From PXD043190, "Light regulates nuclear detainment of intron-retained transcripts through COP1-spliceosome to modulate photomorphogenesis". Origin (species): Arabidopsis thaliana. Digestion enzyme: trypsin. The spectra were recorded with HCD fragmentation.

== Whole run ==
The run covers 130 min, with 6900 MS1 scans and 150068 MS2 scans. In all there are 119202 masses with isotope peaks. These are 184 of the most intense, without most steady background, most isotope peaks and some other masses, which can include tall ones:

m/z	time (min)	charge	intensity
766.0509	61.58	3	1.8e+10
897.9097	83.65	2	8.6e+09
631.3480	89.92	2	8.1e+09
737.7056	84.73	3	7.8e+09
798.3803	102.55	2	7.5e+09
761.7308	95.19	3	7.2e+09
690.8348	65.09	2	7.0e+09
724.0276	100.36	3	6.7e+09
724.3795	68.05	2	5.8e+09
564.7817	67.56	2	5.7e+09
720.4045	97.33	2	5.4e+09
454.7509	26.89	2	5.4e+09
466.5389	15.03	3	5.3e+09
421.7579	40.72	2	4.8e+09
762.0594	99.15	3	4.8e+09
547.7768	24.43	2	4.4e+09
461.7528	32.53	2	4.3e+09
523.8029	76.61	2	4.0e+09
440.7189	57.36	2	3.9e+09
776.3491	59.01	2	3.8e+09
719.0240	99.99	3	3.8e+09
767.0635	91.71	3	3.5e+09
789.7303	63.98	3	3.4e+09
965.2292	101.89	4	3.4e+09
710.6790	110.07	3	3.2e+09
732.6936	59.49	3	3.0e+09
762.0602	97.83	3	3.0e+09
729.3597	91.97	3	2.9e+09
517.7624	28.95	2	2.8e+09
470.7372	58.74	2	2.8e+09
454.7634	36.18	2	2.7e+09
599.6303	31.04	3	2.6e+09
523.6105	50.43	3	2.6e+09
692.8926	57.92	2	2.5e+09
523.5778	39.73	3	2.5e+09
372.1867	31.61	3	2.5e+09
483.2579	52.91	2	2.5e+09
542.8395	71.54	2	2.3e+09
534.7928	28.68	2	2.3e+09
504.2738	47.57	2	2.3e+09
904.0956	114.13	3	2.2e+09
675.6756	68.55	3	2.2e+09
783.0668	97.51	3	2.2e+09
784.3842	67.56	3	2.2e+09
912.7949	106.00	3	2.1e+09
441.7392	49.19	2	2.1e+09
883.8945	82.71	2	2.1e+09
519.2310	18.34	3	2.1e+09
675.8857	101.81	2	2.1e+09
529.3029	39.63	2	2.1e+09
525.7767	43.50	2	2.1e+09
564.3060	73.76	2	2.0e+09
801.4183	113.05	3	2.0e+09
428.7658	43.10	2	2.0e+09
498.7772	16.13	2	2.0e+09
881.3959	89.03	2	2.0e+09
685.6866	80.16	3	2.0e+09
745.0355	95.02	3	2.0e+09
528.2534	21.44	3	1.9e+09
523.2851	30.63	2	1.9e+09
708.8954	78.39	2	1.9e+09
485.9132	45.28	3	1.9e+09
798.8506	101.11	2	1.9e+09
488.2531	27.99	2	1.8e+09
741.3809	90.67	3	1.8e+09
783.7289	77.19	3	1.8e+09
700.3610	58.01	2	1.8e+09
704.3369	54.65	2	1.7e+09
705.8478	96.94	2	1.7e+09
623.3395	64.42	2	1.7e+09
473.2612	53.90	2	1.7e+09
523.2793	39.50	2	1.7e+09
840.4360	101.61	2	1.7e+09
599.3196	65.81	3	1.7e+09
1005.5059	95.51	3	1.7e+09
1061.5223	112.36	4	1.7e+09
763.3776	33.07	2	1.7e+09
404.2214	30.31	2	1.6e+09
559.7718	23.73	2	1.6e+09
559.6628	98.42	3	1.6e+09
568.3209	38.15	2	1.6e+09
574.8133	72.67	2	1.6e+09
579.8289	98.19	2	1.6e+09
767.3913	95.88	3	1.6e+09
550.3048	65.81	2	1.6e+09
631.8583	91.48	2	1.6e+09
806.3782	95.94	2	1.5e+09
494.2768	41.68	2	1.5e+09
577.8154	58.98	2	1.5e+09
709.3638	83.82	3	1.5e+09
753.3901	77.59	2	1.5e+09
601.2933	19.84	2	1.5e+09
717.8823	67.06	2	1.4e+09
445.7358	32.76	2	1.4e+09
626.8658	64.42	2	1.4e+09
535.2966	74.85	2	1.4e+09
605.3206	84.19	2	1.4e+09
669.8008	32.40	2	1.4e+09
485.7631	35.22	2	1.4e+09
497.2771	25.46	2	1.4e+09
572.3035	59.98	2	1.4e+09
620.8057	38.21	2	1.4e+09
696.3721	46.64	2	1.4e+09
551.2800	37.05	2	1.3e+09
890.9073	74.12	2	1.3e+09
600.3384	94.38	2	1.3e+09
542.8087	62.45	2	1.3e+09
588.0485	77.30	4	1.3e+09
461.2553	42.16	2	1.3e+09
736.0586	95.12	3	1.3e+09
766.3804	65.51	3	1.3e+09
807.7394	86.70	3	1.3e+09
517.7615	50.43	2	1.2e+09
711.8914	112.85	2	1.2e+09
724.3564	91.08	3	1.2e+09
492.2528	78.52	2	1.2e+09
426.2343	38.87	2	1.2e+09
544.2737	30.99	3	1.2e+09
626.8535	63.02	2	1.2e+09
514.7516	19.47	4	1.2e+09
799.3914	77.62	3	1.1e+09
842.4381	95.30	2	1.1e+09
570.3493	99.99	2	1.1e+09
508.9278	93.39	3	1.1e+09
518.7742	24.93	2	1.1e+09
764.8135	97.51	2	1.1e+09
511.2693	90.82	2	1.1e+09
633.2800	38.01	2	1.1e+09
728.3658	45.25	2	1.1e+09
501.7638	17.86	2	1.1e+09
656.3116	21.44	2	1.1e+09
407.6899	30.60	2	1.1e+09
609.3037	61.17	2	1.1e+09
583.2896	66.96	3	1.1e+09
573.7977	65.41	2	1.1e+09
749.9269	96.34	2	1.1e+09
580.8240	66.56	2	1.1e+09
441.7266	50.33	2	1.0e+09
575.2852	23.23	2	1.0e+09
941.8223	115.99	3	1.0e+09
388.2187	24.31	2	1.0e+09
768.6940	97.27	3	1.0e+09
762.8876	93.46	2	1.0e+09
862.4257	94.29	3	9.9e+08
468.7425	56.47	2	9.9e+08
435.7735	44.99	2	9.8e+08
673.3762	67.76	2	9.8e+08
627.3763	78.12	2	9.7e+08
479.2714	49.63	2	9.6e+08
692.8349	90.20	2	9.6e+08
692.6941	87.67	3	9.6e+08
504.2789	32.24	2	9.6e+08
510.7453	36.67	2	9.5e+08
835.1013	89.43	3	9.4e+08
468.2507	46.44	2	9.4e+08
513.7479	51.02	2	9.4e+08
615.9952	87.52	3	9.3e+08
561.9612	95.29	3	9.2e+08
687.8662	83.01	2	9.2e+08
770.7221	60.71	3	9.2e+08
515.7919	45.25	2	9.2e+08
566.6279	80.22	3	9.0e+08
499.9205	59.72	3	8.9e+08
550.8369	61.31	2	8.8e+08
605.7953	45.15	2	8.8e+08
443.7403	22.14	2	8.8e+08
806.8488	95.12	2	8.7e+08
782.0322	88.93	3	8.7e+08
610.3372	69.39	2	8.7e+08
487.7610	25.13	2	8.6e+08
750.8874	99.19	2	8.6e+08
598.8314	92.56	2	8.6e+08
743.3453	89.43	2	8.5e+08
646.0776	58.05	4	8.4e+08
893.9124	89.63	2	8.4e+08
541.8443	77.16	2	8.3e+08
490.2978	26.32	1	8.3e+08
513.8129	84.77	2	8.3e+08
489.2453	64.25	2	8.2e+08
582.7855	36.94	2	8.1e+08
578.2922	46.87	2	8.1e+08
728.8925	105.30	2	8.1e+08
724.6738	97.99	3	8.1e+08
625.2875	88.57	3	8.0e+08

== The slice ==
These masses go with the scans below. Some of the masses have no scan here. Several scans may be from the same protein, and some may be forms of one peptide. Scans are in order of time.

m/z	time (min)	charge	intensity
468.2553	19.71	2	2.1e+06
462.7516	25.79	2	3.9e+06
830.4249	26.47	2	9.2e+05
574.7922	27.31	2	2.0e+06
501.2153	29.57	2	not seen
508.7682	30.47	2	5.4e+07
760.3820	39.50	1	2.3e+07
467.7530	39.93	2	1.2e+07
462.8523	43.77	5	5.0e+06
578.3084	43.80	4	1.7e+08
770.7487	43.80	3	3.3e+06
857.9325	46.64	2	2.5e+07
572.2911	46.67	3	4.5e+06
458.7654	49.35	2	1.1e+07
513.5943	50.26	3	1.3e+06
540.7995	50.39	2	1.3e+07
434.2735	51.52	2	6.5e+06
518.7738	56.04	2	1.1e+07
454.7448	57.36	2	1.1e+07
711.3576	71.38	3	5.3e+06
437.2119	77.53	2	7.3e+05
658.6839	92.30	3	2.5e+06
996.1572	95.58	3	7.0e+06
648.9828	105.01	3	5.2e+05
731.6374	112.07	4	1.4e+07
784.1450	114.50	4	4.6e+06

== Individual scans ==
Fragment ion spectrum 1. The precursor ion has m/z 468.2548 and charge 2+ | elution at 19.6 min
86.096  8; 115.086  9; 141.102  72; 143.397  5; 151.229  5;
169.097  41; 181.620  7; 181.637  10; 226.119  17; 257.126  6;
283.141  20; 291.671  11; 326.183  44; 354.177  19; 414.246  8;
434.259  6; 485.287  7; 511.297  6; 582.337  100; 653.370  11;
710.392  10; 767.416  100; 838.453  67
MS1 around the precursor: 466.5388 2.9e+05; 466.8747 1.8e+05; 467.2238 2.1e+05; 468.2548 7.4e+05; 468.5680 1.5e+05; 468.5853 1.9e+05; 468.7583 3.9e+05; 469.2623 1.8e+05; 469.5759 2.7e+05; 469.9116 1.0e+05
Assignments: y_4 414.25, y_5 485.29, y_6 582.34, y_6^2 291.67, y_7 653.37, y_8 710.39, y_9 767.42, y_10 838.45, b_2 169.10, b_3 226.12, b_4 283.14, b_5 354.18, y_3-17 326.18, a_2 141.10, AGGA internal 257.13
Best hit: PAGGAPAAPRA
Assignment confidence: 99%
Source protein: Small ribosomal subunit protein eS26x (RPS26C, Q9LYK9)

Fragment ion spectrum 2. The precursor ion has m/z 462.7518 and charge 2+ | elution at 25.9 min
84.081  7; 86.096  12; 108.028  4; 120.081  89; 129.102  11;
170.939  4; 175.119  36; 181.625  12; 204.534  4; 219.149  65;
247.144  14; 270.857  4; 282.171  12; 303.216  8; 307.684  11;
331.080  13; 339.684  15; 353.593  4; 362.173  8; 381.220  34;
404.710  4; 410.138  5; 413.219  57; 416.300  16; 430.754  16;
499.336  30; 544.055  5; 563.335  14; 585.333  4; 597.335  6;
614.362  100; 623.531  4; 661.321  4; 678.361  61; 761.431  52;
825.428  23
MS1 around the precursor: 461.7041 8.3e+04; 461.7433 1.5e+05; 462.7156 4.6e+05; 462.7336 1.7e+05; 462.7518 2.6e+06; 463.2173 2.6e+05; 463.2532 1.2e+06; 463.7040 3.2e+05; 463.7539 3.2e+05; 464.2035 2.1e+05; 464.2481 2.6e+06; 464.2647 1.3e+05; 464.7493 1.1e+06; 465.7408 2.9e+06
Assignments: y_1 175.12, y_2 303.22, y_3 416.30, y_4 563.34, y_4^2 282.17, y_5 678.36, y_5^2 339.68, y_6 825.43, y_6^2 413.22, b_2 247.14, b_3 362.17, y_4-64 499.34, y_5-64 614.36, y_5-64^2 307.68, y_6-64 761.43, y_6-64^2 381.22, y_6-17^2 404.71, a_2 219.15, precursor-64^2 430.75, FDM(+15.99) internal 410.14, imm(K-17) 84.08, imm(L/I) 86.10, imm(F) 120.08
Best hit: VFDM(+15.99)LKR
Assignment confidence: 99%
Source protein: Eukaryotic initiation factor 4A-1 (EIF4A1, P41376)

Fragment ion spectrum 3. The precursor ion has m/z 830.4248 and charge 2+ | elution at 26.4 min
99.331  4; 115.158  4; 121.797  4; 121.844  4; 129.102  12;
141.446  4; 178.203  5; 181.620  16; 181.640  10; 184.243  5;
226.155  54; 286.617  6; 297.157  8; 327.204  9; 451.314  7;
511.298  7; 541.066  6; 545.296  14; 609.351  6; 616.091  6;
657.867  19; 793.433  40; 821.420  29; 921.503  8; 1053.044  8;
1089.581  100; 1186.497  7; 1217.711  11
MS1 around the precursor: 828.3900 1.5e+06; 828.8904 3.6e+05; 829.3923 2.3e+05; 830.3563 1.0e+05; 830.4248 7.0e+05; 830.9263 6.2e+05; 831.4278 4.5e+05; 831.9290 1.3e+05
Assignments: y_5 511.30, y_8 793.43, y_9 921.50, y_11 1089.58, y_11^2 545.30, y_12^2 609.35, y_13^2 657.87, precursor-18^2 821.42, PK internal 226.16, PAQ internal 297.16, TPK internal 327.20
Best hit: EDTPKPAQPGQAPRPA
Assignment confidence: 90%
Source protein: Small ribosomal subunit protein eS26x (RPS26C, Q9LYK9)

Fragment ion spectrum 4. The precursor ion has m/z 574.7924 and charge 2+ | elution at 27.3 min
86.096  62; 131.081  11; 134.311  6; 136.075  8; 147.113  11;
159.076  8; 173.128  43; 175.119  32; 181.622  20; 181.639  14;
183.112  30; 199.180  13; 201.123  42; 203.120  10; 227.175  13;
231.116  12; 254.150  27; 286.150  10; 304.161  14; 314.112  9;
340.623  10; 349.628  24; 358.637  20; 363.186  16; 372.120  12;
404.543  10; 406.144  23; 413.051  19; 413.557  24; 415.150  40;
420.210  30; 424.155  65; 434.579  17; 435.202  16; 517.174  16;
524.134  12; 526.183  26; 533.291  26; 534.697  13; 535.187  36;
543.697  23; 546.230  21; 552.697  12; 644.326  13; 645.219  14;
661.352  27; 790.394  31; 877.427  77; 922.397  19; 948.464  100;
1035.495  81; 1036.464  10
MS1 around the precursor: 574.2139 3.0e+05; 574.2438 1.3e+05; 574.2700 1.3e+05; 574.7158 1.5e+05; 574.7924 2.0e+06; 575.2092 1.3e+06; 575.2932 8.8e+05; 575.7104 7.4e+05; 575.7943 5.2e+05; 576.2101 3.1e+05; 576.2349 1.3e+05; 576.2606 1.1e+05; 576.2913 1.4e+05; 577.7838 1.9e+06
Assignments: y_1 147.11, y_3 363.19, y_4 420.21, y_5 533.29, y_6 661.35, y_7 790.39, y_8 877.43, y_9 948.46, y_10 1035.50, b_2 201.12, y_6-17 644.33, b_2-18 183.11, b_3-18 254.15, a_2 173.13, SA-28 internal 131.08, SA internal 159.08, imm(L/I) 86.10
Best hit: LSASEQLGSEK
Assignment confidence: 99%
Source protein: Microtubule-associated protein TORTIFOLIA1 (TOR1, Q9T041)

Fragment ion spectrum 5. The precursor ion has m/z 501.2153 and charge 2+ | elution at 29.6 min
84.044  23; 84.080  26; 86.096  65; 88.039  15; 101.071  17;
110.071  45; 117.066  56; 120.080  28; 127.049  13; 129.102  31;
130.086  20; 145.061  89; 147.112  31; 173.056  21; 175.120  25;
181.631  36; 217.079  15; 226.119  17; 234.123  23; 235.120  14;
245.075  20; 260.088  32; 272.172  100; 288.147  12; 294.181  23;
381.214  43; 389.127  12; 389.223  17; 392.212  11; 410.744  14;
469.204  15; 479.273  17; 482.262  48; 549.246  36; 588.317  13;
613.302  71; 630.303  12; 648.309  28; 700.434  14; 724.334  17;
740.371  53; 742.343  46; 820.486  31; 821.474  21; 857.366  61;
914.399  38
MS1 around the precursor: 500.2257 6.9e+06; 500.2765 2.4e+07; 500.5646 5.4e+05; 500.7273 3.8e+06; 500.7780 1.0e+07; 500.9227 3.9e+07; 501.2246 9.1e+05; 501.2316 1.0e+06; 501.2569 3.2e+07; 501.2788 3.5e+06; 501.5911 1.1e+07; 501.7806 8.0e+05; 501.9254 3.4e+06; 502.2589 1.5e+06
Assignments: y_1 147.11, y_2 294.18, y_3 381.21, y_4 482.26, y_5 613.30, y_6 742.34, y_7 857.37, y_8 914.40, b_2 145.06, b_3 260.09, b_4 389.13, y_1-18 129.10, y_1-17 130.09, y_6-18 724.33, b_2-18 127.05, a_2 117.07, GD internal 173.06, DE internal 245.08, imm(E-18) 84.04, imm(K-17) 84.08, imm(D) 88.04, imm(F) 120.08
Best hit: SGDEMTSFK
Assignment confidence: 99%
Source protein: Heat shock protein 90-1 (HSP90-1, P27323)

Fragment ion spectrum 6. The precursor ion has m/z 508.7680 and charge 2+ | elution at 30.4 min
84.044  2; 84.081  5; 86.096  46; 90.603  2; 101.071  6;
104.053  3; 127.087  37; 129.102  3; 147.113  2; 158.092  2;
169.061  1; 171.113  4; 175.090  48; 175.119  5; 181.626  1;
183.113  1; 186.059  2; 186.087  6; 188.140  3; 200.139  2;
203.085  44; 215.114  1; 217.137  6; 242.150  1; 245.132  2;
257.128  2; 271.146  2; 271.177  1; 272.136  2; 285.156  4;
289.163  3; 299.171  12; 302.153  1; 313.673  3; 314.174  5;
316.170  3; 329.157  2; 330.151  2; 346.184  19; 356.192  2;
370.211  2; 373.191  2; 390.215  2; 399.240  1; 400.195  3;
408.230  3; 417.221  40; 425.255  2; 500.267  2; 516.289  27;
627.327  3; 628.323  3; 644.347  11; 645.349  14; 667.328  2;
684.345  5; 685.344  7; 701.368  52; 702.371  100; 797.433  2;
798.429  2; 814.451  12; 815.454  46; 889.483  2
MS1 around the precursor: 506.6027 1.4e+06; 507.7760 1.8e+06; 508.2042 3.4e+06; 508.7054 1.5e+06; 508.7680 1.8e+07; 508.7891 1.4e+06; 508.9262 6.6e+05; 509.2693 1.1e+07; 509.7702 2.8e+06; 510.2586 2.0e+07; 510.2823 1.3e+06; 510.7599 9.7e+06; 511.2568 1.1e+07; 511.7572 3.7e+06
Assignments: y_1 175.12, y_3 289.16, y_4 346.18, y_5 417.22, y_6 516.29, y_7 644.35, y_8 701.37, y_9 814.45, b_2 203.09, b_3 316.17, b_4 373.19, y_1-17 158.09, y_2-17 215.11, y_3-17 272.14, y_4-17 329.16, y_5-17 400.20, y_7-17 627.33, y_8-17 684.35, y_9-17 797.43, a_2 175.09, IG internal 171.11, GQ internal 186.09, MI-28 internal 217.14, MI internal 245.13, GQV internal 285.16, IGQ internal 299.17, MIG internal 302.15, GQVA internal 356.19, imm(Q-17) 84.04, imm(L/I) 86.10, imm(Q) 101.07, imm(M) 104.05
Best hit: AMIGQVAGGGR
Assignment confidence: 99%
Source protein: Large ribosomal subunit protein uL2z (RPL8A, P46286) (or a close relative)

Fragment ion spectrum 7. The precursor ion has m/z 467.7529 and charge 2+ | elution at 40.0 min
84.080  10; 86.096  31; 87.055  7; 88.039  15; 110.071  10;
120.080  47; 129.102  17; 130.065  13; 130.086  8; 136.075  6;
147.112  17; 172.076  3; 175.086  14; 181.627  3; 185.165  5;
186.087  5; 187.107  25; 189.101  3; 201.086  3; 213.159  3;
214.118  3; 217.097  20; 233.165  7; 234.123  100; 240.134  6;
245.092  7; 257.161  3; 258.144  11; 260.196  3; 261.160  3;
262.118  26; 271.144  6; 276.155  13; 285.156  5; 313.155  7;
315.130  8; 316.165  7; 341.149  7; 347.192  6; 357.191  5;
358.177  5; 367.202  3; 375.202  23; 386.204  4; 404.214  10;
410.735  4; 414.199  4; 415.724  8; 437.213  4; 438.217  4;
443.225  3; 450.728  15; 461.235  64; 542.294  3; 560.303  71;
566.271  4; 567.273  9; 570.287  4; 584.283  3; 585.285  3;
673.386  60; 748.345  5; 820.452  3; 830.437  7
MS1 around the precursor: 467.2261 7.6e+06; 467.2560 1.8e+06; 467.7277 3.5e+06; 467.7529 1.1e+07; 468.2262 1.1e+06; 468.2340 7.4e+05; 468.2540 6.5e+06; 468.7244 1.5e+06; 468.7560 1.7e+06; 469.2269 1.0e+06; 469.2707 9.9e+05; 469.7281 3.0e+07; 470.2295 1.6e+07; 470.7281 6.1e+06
Assignments: y_1 147.11, y_2 276.16, y_3 347.19, y_4 404.21, y_5 461.24, y_6 560.30, y_7 673.39, y_8 820.45, y_8^2 410.74, b_2 262.12, b_3 375.20, y_1-18 129.10, y_1-17 130.09, y_2-18 258.14, y_4-18 386.20, y_5-18 443.23, y_6-18 542.29, b_2-17 245.09, b_3-18 357.19, b_3-17 358.18, a_1 87.06, a_2 234.12, LV-28 internal 185.17, GGA internal 186.09, AE internal 201.09, LV internal 213.16, VGG internal 214.12, FL-28 internal 233.17, FL internal 261.16, VGGA internal 285.16, GGAE internal 315.13, imm(K-17) 84.08, imm(L/I) 86.10, imm(F) 120.08
Best hit: NFLVGGAEK
Assignment confidence: 99%
Source protein: V-type proton ATPase subunit D (VHA-D, Q9XGM1)

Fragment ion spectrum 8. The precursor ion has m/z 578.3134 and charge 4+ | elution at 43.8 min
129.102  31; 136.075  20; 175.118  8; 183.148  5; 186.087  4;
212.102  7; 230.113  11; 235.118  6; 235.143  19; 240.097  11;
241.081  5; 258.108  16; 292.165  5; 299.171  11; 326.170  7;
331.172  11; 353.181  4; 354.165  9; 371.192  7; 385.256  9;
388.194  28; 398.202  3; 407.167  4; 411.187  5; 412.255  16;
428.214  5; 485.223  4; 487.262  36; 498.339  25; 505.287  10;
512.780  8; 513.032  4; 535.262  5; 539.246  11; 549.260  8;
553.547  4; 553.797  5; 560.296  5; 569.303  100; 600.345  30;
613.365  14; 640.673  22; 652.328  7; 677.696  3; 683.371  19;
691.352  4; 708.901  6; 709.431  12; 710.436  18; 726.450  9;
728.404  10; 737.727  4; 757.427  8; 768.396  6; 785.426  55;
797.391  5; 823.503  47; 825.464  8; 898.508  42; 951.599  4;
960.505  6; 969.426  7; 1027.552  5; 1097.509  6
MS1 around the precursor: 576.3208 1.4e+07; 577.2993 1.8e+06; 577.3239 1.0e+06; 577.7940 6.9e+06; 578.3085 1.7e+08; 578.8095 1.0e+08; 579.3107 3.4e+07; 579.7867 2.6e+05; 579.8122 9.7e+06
Assignments: y_1 175.12, y_3 385.26, y_4 498.34, y_5 613.37, y_6 726.45, y_7 823.50, y_7^2 412.26, y_8 951.60, y_12^2 708.90, y_13^2 757.43, y_13^3 505.29, y_17^2 960.51, y_17^3 640.67, y_18^3 683.37, y_18^4 512.78, y_19^3 737.73, y_19^4 553.55, b_7 797.39, a_2 235.14, PLD internal 326.17, KGPD internal 398.20, GPDH internal 407.17, PHEAQK internal 691.35, imm(Y) 136.08, y_18^4+i 513.03, y_19^4+i 553.80
Best hit: VYKGPDHPHEAQKPLDLPIR
Assignment confidence: 99%
Source protein: Large ribosomal subunit protein uL13c (RPL13, Q9SYL9)

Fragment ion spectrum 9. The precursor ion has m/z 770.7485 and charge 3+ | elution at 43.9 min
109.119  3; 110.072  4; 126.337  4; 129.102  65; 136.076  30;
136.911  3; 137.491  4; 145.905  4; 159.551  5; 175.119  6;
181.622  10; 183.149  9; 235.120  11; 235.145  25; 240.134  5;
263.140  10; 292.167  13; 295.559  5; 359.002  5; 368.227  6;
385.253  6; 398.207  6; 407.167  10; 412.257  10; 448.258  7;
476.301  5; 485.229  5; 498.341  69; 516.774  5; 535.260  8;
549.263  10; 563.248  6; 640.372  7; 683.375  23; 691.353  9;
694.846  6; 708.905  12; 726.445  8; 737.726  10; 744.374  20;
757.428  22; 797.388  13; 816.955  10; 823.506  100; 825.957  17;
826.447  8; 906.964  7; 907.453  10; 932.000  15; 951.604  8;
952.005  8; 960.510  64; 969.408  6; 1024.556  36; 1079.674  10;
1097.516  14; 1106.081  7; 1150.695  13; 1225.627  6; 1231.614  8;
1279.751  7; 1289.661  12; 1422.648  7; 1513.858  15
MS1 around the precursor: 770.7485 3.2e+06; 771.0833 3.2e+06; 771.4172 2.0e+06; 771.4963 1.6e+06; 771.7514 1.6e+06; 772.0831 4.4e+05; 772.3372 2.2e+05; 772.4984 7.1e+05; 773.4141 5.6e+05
Same neutral mass as scan 8, at another charge and at about the same time. Recurring here: scan 8's y_7, y_7^2, y_8, y_12^2, y_13^2, y_17^2, y_18^3 and y_19^3.
Assignments: y_1 175.12, y_3 385.25, y_4 498.34, y_6 726.45, y_7 823.51, y_7^2 412.26, y_8 951.60, y_8^2 476.30, y_9 1079.67, y_10 1150.70, y_11 1279.75, y_11^2 640.37, y_12^2 708.91, y_13 1513.86, y_13^2 757.43, y_14^2 825.96, y_16^2 932.00, y_17^2 960.51, y_18^2 1024.56, y_18^3 683.38, y_19^2 1106.08, y_19^3 737.73, b_2 263.14, b_4 448.26, b_7 797.39, b_13^2 744.37, b_16^2 906.96, y_3-17 368.23, y_14-18^2 816.96, y_17-17^2 952.01, a_2 235.15, HP internal 235.12, YK internal 292.17, KGPD internal 398.21, GPDH internal 407.17, PHEAQK internal 691.35, imm(H) 110.07, imm(Y) 136.08
Best hit: VYKGPDHPHEAQKPLDLPIR
Assignment confidence: 99%
Source protein: Large ribosomal subunit protein uL13c (RPL13, Q9SYL9)

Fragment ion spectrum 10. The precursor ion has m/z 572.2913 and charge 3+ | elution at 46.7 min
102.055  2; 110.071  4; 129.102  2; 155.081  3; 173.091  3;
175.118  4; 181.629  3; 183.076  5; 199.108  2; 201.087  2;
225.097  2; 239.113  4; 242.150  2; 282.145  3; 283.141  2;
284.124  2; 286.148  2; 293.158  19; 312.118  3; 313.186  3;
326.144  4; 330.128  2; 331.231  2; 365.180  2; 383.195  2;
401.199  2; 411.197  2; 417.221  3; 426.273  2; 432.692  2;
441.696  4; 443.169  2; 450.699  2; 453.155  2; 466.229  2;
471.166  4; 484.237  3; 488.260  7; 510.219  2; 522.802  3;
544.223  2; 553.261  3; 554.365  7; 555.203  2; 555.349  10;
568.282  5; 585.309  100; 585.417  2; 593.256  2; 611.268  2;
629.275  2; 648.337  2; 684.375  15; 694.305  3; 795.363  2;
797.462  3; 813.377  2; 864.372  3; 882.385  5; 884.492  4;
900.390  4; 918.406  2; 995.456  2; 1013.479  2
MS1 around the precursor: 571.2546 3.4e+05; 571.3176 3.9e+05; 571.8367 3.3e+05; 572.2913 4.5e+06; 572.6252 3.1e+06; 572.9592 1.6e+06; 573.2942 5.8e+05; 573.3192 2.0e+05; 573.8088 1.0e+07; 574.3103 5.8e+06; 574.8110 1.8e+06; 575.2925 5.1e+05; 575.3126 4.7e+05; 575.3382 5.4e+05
Assignments: y_1 175.12, y_3 417.22, y_4 488.26, y_5 585.31, y_5^2 293.16, y_6 684.38, y_7 797.46, y_8 884.49, b_2 201.09, b_3 330.13, b_6 629.28, b_9 918.41, y_2-17 286.15, y_5-17 568.28, b_2-18 183.08, b_3-18 312.12, b_5-18 510.22, b_6-18 611.27, b_9-18 900.39, b_10-18 1013.48, a_1 102.06, a_2 173.09, PT internal 199.11, PAN internal 283.14, PTTT internal 401.20, PANQ internal 411.20
Best hit: EAEPTTTTSLVPANQR
Assignment confidence: 99%
Source protein: Large ribosomal subunit protein uL13c (RPL13, Q9SYL9)

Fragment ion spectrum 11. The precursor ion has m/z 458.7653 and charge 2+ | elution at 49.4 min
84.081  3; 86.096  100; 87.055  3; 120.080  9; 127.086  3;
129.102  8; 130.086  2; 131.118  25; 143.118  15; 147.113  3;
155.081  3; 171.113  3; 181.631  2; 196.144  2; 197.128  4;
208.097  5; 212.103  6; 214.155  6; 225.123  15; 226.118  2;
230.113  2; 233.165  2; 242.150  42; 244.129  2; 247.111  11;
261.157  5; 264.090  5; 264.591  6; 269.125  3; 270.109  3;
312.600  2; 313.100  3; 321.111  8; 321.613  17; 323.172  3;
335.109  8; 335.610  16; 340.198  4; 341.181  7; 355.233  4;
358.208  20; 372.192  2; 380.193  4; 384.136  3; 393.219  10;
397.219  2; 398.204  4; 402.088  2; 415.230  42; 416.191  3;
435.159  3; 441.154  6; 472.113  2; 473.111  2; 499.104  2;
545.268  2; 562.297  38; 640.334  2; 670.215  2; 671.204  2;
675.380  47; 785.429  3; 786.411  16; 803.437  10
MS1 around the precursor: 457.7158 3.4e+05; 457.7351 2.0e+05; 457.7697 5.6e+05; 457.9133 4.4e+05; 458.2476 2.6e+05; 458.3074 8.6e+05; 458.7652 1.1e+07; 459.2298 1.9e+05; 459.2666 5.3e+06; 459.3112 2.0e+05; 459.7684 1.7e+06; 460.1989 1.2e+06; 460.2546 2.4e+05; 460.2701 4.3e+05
Assignments: y_1 147.11, y_2 261.16, y_3 358.21, y_4 415.23, y_5 562.30, y_6 675.38, y_7 803.44, b_2 242.15, b_3 355.23, y_1-18 129.10, y_1-17 130.09, y_2-17 244.13, y_3-18 340.20, y_3-17 341.18, y_4-18 397.22, y_4-17 398.20, y_5-17 545.27, y_7-17 786.41, b_2-17 225.12, a_2 214.16, GP-28 internal 127.09, GP internal 155.08, PN internal 212.10, GPN internal 269.13, FGPN internal 416.19, imm(K-17) 84.08, imm(L/I) 86.10, imm(N) 87.06, imm(F) 120.08
Best hit: IQIFGPNK
Assignment confidence: 50%
Alternatives: LQIFGPNK (50%)
Source protein: ATPase 2, plasma membrane-type (AHA2, P19456) (or a close relative)

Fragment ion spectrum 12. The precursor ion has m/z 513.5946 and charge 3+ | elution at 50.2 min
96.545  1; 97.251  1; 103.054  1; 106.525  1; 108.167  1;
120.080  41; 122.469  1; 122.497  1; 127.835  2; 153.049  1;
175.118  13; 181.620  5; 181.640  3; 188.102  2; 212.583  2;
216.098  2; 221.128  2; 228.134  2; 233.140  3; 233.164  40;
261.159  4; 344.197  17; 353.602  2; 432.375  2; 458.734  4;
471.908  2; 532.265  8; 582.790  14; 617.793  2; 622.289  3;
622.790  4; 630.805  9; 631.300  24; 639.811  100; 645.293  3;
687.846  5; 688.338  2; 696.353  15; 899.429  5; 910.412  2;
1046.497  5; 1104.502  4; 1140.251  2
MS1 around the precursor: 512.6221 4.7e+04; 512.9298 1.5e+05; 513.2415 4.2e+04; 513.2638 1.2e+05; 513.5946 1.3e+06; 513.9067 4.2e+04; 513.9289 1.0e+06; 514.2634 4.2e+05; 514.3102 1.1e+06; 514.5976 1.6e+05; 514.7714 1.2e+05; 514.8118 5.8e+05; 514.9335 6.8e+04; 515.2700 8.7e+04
Assignments: y_1 175.12, y_5^2 344.20, y_7^2 458.73, y_8^2 532.27, y_9^2 582.79, y_10^2 639.81, y_11^2 696.35, b_2 261.16, y_7-17 899.43, y_8-17 1046.50, y_10-18^2 630.81, y_10-17^2 631.30, y_11-17^2 687.85, a_2 233.16, NT-28 internal 188.10, NT internal 216.10, IN internal 228.13, imm(F) 120.08
Best hit: FINTFNDNRIER
Assignment confidence: 99%
Source protein: Disease resistance protein RLM3 (RLM3, Q9FT77)

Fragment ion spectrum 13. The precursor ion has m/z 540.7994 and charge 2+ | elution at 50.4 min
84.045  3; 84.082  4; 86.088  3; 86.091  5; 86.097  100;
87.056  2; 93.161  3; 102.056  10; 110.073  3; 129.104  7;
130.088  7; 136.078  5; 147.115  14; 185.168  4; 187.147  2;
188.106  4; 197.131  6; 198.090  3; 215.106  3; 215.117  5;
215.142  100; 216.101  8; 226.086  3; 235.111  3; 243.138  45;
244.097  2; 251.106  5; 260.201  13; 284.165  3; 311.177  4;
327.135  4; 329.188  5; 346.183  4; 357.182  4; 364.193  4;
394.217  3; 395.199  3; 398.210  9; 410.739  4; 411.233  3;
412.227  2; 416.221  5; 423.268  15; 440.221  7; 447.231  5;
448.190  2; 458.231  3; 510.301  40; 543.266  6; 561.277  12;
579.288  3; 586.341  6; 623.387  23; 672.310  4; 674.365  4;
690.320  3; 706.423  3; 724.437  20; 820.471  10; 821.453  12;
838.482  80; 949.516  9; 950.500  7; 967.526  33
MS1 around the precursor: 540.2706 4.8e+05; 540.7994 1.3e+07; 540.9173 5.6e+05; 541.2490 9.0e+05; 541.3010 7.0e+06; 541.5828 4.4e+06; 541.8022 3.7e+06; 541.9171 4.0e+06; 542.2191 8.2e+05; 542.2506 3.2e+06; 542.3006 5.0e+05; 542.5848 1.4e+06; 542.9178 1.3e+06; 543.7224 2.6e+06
Assignments: y_1 147.12, y_2 260.20, y_3 423.27, y_4 510.30, y_5 623.39, y_6 724.44, y_7 838.48, y_8 967.53, b_2 243.14, b_3 357.18, b_4 458.23, y_1-18 129.10, y_1-17 130.09, y_6-18 706.42, y_7-18 820.47, y_7-17 821.45, y_7-18^2 410.74, y_7-17^2 411.23, y_8-18 949.52, y_8-17 950.50, b_4-18 440.22, a_2 215.14, a_3 329.19, NT-28 internal 188.11, NT-18 internal 198.09, NT internal 216.10, EN-18 internal 226.09, EN internal 244.10, SY internal 251.11, ISY-18 internal 346.18, ISY internal 364.19, NTIS internal 416.22, imm(E-18) 84.05, imm(K-17) 84.08, imm(L/I) 86.10, imm(N) 87.06, imm(E) 102.06, imm(Y) 136.08
Best hit: LENTISYIK
Assignment confidence: 99%
Source protein: V-type proton ATPase subunit D (VHA-D, Q9XGM1)

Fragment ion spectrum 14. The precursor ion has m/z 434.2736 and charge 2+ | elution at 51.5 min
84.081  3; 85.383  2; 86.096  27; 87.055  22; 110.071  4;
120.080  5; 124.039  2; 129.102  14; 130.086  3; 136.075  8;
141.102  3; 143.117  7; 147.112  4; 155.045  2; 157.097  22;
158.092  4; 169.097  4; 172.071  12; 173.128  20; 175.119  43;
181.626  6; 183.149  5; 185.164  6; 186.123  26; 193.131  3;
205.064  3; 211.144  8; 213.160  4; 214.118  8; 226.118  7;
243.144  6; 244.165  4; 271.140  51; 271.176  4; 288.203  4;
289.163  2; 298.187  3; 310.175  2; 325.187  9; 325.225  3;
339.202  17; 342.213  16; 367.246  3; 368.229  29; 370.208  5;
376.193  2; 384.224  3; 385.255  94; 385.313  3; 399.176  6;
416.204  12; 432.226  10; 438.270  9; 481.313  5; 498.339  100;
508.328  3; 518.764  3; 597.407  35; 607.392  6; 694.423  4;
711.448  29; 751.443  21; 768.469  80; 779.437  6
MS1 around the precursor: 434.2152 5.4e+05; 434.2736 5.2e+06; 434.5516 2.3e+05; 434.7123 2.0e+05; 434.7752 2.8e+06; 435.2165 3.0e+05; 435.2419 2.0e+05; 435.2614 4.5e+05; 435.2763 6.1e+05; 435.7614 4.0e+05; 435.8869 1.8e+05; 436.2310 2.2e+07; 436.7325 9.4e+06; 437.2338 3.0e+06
Assignments: y_1 175.12, y_2 288.20, y_3 385.26, y_4 498.34, y_5 597.41, y_6 711.45, y_7 768.47, b_2 157.10, b_3 271.14, b_4 370.21, y_1-17 158.09, y_2-17 271.18, y_3-18 367.25, y_3-17 368.23, y_4-17 481.31, y_6-17 694.42, y_7-17 751.44, a_2 129.10, a_3 243.14, a_4 342.21, GN internal 172.07, LP-28 internal 183.15, VL-28 internal 185.16, NV-28 internal 186.12, LP internal 211.14, VL internal 213.16, NV internal 214.12, GNVL internal 384.22, imm(L/I) 86.10, imm(N) 87.06
Best hit: VGNVLPLR
Assignment confidence: 99%
Source protein: Large ribosomal subunit protein uL2z (RPL8A, P46286) (or a close relative)

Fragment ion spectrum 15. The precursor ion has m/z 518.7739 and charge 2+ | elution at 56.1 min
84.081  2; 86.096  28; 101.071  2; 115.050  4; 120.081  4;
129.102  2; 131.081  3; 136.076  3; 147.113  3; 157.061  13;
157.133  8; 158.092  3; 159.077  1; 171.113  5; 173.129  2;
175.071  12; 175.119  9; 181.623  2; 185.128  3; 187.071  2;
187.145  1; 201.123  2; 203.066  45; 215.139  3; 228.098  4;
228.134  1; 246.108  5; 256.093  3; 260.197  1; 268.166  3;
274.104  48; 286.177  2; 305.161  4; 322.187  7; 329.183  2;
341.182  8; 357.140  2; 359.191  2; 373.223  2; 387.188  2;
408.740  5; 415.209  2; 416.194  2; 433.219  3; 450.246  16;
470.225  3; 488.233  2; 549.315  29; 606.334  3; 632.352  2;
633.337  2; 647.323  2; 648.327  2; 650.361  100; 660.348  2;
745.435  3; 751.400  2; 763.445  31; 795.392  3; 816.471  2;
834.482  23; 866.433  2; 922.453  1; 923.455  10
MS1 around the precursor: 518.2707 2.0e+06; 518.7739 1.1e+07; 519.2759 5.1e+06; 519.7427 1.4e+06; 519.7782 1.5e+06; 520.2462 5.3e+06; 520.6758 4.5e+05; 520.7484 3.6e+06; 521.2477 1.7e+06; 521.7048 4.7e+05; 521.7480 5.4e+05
Assignments: y_1 175.12, y_2 322.19, y_3 450.25, y_4 549.32, y_5 650.36, y_6 763.45, y_7 834.48, b_2 203.07, b_3 274.10, b_4 387.19, b_5 488.23, y_1-17 158.09, y_2-17 305.16, y_3-17 433.22, y_5-18 632.35, y_5-17 633.34, y_6-18 745.44, y_6-18^2 373.22, y_7-18 816.47, y_7-18^2 408.74, b_3-18 256.09, b_5-18 470.23, a_2 175.07, a_3 246.11, a_4 359.19, AL-28 internal 157.13, DA-28 internal 159.08, TV-28 internal 173.13, AL internal 185.13, DA internal 187.07, LT-28 internal 187.15, TV internal 201.12, LT internal 215.14, VQ internal 228.13, ALT-18 internal 268.17, ALT internal 286.18, TVQ internal 329.18, imm(L/I) 86.10, imm(Q) 101.07, imm(F) 120.08
Best hit: SDALTVQFR
Assignment confidence: 99%
Source protein: V-type proton ATPase subunit D (VHA-D, Q9XGM1)

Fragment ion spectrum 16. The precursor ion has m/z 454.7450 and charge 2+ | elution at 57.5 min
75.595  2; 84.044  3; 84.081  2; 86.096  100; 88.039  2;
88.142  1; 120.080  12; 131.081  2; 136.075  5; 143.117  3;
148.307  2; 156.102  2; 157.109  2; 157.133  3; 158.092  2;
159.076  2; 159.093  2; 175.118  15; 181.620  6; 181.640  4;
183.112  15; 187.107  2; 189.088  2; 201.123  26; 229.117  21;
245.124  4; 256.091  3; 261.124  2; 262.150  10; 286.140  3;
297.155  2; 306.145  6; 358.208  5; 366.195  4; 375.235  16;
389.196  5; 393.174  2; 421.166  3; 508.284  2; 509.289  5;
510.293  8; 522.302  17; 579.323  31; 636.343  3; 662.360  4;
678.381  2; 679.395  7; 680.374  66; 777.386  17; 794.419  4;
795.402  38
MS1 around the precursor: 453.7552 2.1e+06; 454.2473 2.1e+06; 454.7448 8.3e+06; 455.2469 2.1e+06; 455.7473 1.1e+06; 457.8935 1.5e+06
Assignments: y_1 175.12, y_2 262.15, y_3 375.24, y_4 522.30, y_5 579.32, y_6 680.37, y_7 795.40, b_2 229.12, y_1-18 157.11, y_1-17 158.09, y_2-17 245.12, y_3-17 358.21, y_6-18 662.36, y_7-18 777.39, y_7-18^2 389.20, a_2 201.12, TG-28 internal 131.08, TG internal 159.08, TGF internal 306.15, imm(L/I) 86.10, imm(D) 88.04, imm(F) 120.08
Best hit: LDTGFLSR
Assignment confidence: 99%
Source protein: Reticulon-like protein B8 (RTNLB8, Q9SS37)

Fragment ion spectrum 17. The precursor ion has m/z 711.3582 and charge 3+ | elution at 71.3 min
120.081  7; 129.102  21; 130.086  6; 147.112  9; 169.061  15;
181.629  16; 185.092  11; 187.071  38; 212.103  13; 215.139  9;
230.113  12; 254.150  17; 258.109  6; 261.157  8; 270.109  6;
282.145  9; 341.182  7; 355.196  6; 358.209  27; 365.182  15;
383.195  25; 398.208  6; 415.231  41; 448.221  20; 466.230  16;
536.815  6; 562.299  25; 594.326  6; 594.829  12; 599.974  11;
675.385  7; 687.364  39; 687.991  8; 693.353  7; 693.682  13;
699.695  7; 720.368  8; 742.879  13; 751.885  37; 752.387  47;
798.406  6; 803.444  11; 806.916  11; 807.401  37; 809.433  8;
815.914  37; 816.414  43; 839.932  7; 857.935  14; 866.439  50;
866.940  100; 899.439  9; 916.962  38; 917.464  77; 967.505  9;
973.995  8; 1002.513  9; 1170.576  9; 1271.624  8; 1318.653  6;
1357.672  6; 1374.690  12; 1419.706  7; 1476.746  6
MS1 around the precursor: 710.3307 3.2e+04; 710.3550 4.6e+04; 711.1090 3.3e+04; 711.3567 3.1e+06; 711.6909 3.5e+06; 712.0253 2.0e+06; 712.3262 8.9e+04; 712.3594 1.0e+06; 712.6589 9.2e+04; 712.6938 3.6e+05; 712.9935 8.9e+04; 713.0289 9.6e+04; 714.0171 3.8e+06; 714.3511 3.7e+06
Assignments: y_1 147.11, y_2 261.16, y_3 358.21, y_4 415.23, y_5 562.30, y_6 675.39, y_7 803.44, y_9^2 536.82, y_10^2 594.33, y_12^2 687.36, y_13^2 751.89, y_14^2 815.91, y_15^2 866.44, y_16^2 916.96, b_2 187.07, y_1-18 129.10, y_1-17 130.09, y_3-17 341.18, y_4-17 398.21, y_13-18^2 742.88, y_14-18^2 806.92, y_14-17^2 807.40, b_2-18 169.06, b_3-18 282.15, b_4-18 383.20, PN internal 212.10, LT internal 215.14, TQ internal 230.11, QE internal 258.11, imm(F) 120.08, y_13^2+i 752.39, y_14^2+i 816.41, y_15^2+i 866.94, y_16^2+i 917.46
Best hit: EGLTTQEGEDRIQIFGPNK
Assignment confidence: 99%
Source protein: ATPase 2, plasma membrane-type (AHA2, P19456)

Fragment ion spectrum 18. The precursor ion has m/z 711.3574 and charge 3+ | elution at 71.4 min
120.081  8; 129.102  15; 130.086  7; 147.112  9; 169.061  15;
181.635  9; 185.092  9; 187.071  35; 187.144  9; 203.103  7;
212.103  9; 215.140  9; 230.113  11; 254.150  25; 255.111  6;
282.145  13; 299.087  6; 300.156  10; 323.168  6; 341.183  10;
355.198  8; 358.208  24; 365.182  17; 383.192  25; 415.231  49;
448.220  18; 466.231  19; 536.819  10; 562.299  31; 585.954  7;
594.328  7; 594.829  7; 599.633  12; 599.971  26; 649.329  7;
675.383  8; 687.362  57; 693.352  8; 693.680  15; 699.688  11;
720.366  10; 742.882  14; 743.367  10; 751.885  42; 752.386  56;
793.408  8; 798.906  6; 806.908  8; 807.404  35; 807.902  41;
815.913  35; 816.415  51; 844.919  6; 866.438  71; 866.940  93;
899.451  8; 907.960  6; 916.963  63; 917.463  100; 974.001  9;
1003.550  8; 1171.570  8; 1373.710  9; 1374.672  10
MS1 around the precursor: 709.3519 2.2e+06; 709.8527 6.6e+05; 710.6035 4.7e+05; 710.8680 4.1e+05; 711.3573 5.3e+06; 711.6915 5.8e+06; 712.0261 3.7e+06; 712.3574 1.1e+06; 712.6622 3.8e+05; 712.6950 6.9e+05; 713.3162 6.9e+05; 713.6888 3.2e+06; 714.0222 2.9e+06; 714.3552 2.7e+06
Same precursor as scan 17 and at about the same time. Recurring here: that scan's y_6, y_9^2, y_10^2, y_12^2, y_13^2, y_14^2, y_15^2 and y_16^2.
Assignments: y_1 147.11, y_3 358.21, y_4 415.23, y_5 562.30, y_6 675.38, y_9^2 536.82, y_10^2 594.33, y_12 1373.71, y_12^2 687.36, y_13^2 751.89, y_14^2 815.91, y_15^2 866.44, y_16^2 916.96, b_2 187.07, b_3 300.16, y_1-18 129.10, y_1-17 130.09, y_3-17 341.18, y_13-18^2 742.88, y_13-17^2 743.37, y_14-18^2 806.91, y_14-17^2 807.40, y_16-18^2 907.96, b_2-18 169.06, b_3-18 282.15, b_4-18 383.19, TT-18 internal 185.09, LT-28 internal 187.14, TT internal 203.10, PN internal 212.10, LT internal 215.14, TQ internal 230.11, imm(F) 120.08, y_10^2+i 594.83, y_13^2+i 752.39, y_14-17^2+i 807.90, y_14^2+i 816.42, y_15^2+i 866.94, y_16^2+i 917.46
Best hit: EGLTTQEGEDRIQIFGPNK
Assignment confidence: 99%
Source protein: ATPase 2, plasma membrane-type (AHA2, P19456)

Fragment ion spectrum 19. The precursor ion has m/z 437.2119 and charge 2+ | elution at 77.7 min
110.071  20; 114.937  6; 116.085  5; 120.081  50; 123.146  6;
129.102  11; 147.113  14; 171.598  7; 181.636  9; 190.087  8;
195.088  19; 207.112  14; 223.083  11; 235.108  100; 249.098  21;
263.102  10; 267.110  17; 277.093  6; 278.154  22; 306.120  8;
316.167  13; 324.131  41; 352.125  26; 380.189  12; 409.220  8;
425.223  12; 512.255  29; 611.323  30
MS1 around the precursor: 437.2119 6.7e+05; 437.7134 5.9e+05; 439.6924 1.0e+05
Assignments: y_1 147.11, y_2 278.15, y_3 425.22, y_4 512.26, y_5 611.32, b_2 263.10, y_1-18 129.10, a_2 235.11, imm(F) 120.08
Best hit: DFVSFMK
Assignment confidence: 99%
Source protein: Translocation protein SEC62 (At3g20920, A0A654F964)

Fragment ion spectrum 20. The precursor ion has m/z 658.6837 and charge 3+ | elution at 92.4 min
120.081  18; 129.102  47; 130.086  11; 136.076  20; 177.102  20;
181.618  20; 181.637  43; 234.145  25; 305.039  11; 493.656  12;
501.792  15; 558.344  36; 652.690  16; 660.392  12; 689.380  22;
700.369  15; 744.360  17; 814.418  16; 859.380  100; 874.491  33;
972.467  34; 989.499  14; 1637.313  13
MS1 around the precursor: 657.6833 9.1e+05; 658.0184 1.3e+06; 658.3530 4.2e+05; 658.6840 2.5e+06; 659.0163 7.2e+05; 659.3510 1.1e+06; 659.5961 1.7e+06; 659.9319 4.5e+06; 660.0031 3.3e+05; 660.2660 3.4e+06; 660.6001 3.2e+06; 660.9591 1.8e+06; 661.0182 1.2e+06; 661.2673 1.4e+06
Assignments: y_2 234.15, y_6 660.39, y_8 874.49, y_9^2 501.79, y_10^2 558.34, b_6 744.36, b_7 859.38, b_8 972.47, b_14^2 814.42, y_1-18 129.10, y_1-17 130.09, precursor-18^3 652.69
Best hit: LRSEEEDLKDVEALLSK
Assignment confidence: 90%
Source protein: N(6)-adenosine-methyltransferase MT-A70-like (MTA, O82486)

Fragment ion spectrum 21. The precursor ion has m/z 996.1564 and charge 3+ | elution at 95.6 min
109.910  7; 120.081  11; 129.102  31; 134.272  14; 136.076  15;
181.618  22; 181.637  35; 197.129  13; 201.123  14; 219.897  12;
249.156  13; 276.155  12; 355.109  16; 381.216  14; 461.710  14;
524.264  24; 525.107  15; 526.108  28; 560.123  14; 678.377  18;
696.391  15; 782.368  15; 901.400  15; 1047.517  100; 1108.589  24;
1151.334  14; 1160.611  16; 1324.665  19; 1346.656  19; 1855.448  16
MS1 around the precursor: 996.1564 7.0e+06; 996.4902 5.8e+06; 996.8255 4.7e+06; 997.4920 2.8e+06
Assignments: y_2 276.16, y_9 1047.52, y_9^2 524.26, y_10 1160.61, y_12 1346.66, b_7 696.39, b_11 1108.59, b_13 1324.67, y_1-18 129.10, b_7-18 678.38, SL internal 201.12
Best hit: LPSPSLTPSEVSESTQDALPTETETLEK
Assignment confidence: 90%
Source protein: Patellin-3 (PATL3, Q56Z59)

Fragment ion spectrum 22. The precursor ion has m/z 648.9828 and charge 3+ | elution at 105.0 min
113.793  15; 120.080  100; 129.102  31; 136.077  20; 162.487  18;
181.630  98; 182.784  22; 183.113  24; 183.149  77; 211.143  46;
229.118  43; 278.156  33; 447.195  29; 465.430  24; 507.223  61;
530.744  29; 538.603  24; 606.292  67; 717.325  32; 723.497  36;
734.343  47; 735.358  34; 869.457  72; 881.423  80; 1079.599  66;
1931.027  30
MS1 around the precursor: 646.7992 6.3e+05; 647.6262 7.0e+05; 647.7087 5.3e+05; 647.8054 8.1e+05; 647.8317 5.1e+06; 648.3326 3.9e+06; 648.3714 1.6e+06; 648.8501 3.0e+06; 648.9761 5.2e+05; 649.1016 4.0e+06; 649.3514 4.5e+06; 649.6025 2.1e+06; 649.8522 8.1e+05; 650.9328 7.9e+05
Assignments: y_2 278.16, y_4 507.22, y_5 606.29, y_6 734.34, y_7 881.42, b_2 229.12, y_1-18 129.10, y_6-17 717.33, imm(F) 120.08
Best hit: LDFSSGGVSTIFQVNDMK
Assignment confidence: 90%
Source protein: Patellin-3 (PATL3, Q56Z59)

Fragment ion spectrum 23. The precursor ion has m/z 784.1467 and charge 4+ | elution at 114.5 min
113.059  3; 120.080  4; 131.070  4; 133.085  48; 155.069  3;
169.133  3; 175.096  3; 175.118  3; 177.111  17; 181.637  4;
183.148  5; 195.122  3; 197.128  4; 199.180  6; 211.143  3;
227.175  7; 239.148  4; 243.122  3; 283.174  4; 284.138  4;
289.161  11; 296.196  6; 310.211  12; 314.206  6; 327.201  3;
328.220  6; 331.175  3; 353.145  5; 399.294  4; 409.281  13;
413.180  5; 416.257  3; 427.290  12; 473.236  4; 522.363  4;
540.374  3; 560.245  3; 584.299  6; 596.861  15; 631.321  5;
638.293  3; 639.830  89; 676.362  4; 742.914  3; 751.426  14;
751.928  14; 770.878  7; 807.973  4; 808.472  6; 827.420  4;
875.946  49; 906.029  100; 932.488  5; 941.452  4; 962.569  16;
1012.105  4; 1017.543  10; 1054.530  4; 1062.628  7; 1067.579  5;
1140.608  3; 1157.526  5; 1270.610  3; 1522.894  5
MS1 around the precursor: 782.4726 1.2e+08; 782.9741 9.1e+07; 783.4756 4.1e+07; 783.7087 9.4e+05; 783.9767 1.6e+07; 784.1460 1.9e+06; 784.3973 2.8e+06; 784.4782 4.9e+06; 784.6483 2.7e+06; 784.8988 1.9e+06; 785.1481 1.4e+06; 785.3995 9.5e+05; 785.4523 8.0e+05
Assignments: y_1 175.12, y_6 676.36, y_11^2 639.83, y_13^2 770.88, y_14^2 827.42, y_15^2 875.95, y_15^3 584.30, y_16^2 932.49, y_18^2 1017.54, y_20^2 1140.61, b_11 1157.53, b_12 1270.61, y_11-17^2 631.32, b_4-18 353.15, PWE internal 413.18, PLFD internal 473.24, PWEF internal 560.25, PGAPWE internal 638.29, imm(F) 120.08
Best hit: ESPGAPWEFVGLLPLFDPPRHDSAETIR
Assignment confidence: 90%
Source protein: ATPase 2, plasma membrane-type (AHA2, P19456)

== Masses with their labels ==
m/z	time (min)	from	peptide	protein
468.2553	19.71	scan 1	PAGGAPAAPRA	RPS26C
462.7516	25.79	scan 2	VFDM(+15.99)LKR	EIF4A1
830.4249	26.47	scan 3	EDTPKPAQPGQAPRPA	RPS26C
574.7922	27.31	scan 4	LSASEQLGSEK	TOR1
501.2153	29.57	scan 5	SGDEMTSFK	HSP90-1
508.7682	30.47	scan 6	AMIGQVAGGGR	RPL8A (or a close relative)
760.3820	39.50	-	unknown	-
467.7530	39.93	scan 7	NFLVGGAEK	VHA-D
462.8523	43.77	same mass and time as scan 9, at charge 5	VYKGPDHPHEAQKPLDLPIR	RPL13
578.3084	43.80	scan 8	VYKGPDHPHEAQKPLDLPIR	RPL13
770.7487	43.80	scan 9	VYKGPDHPHEAQKPLDLPIR	RPL13
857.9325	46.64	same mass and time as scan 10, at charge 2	EAEPTTTTSLVPANQR	RPL13
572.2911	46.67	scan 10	EAEPTTTTSLVPANQR	RPL13
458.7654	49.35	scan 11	IQIFGPNK (I or L uncertain)	AHA2 (or a close relative)
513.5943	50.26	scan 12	FINTFNDNRIER	RLM3
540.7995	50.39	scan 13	LENTISYIK	VHA-D
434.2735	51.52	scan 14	VGNVLPLR	RPL8A (or a close relative)
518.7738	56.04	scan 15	SDALTVQFR	VHA-D
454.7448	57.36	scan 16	LDTGFLSR	RTNLB8
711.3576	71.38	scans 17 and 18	EGLTTQEGEDRIQIFGPNK	AHA2
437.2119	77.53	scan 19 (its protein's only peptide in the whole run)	DFVSFMK	Translocation protein SEC62 (A0A654F964) (rests on one peptide)
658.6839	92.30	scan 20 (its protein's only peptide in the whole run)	LRSEEEDLKDVEALLSK	MTA (rests on one peptide)
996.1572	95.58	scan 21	LPSPSLTPSEVSESTQDALPTETETLEK	PATL3
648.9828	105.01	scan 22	LDFSSGGVSTIFQVNDMK	PATL3
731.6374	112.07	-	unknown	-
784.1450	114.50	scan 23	ESPGAPWEFVGLLPLFDPPRHDSAETIR	AHA2

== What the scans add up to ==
- Scans 1 and 3: 2 peptides of Small ribosomal subunit protein eS26x (RPS26C, Q9LYK9). These scans cover residues 106-130 of its 130 residues.
- Scans 6 and 14: 2 peptides of Large ribosomal subunit protein uL2z (RPL8A, P46286). These scans cover residues 98-105 and 164-174 of its 258 residues. Each could also come from a close relative.
- Scans 7, 13 and 15: 3 peptides of V-type proton ATPase subunit D (VHA-D, Q9XGM1). These scans cover residues 38-46, 182-190 and 247-255 of its 261 residues.
- Scans 8, 9 and 10: 2 peptides of Large ribosomal subunit protein uL13c (RPL13, Q9SYL9). These scans cover residues 58-73 and 214-233 of its 241 residues.
- Scans 11, 17, 18 and 23: 3 peptides of ATPase 2, plasma membrane-type (AHA2, P19456). These scans cover residues 31-49 and 471-498 of its 948 residues. 1 of the peptides could also come from a close relative.
- Scans 21 and 22: 2 peptides of Patellin-3 (PATL3, Q56Z59). These scans cover residues 16-43 and 267-284 of its 490 residues.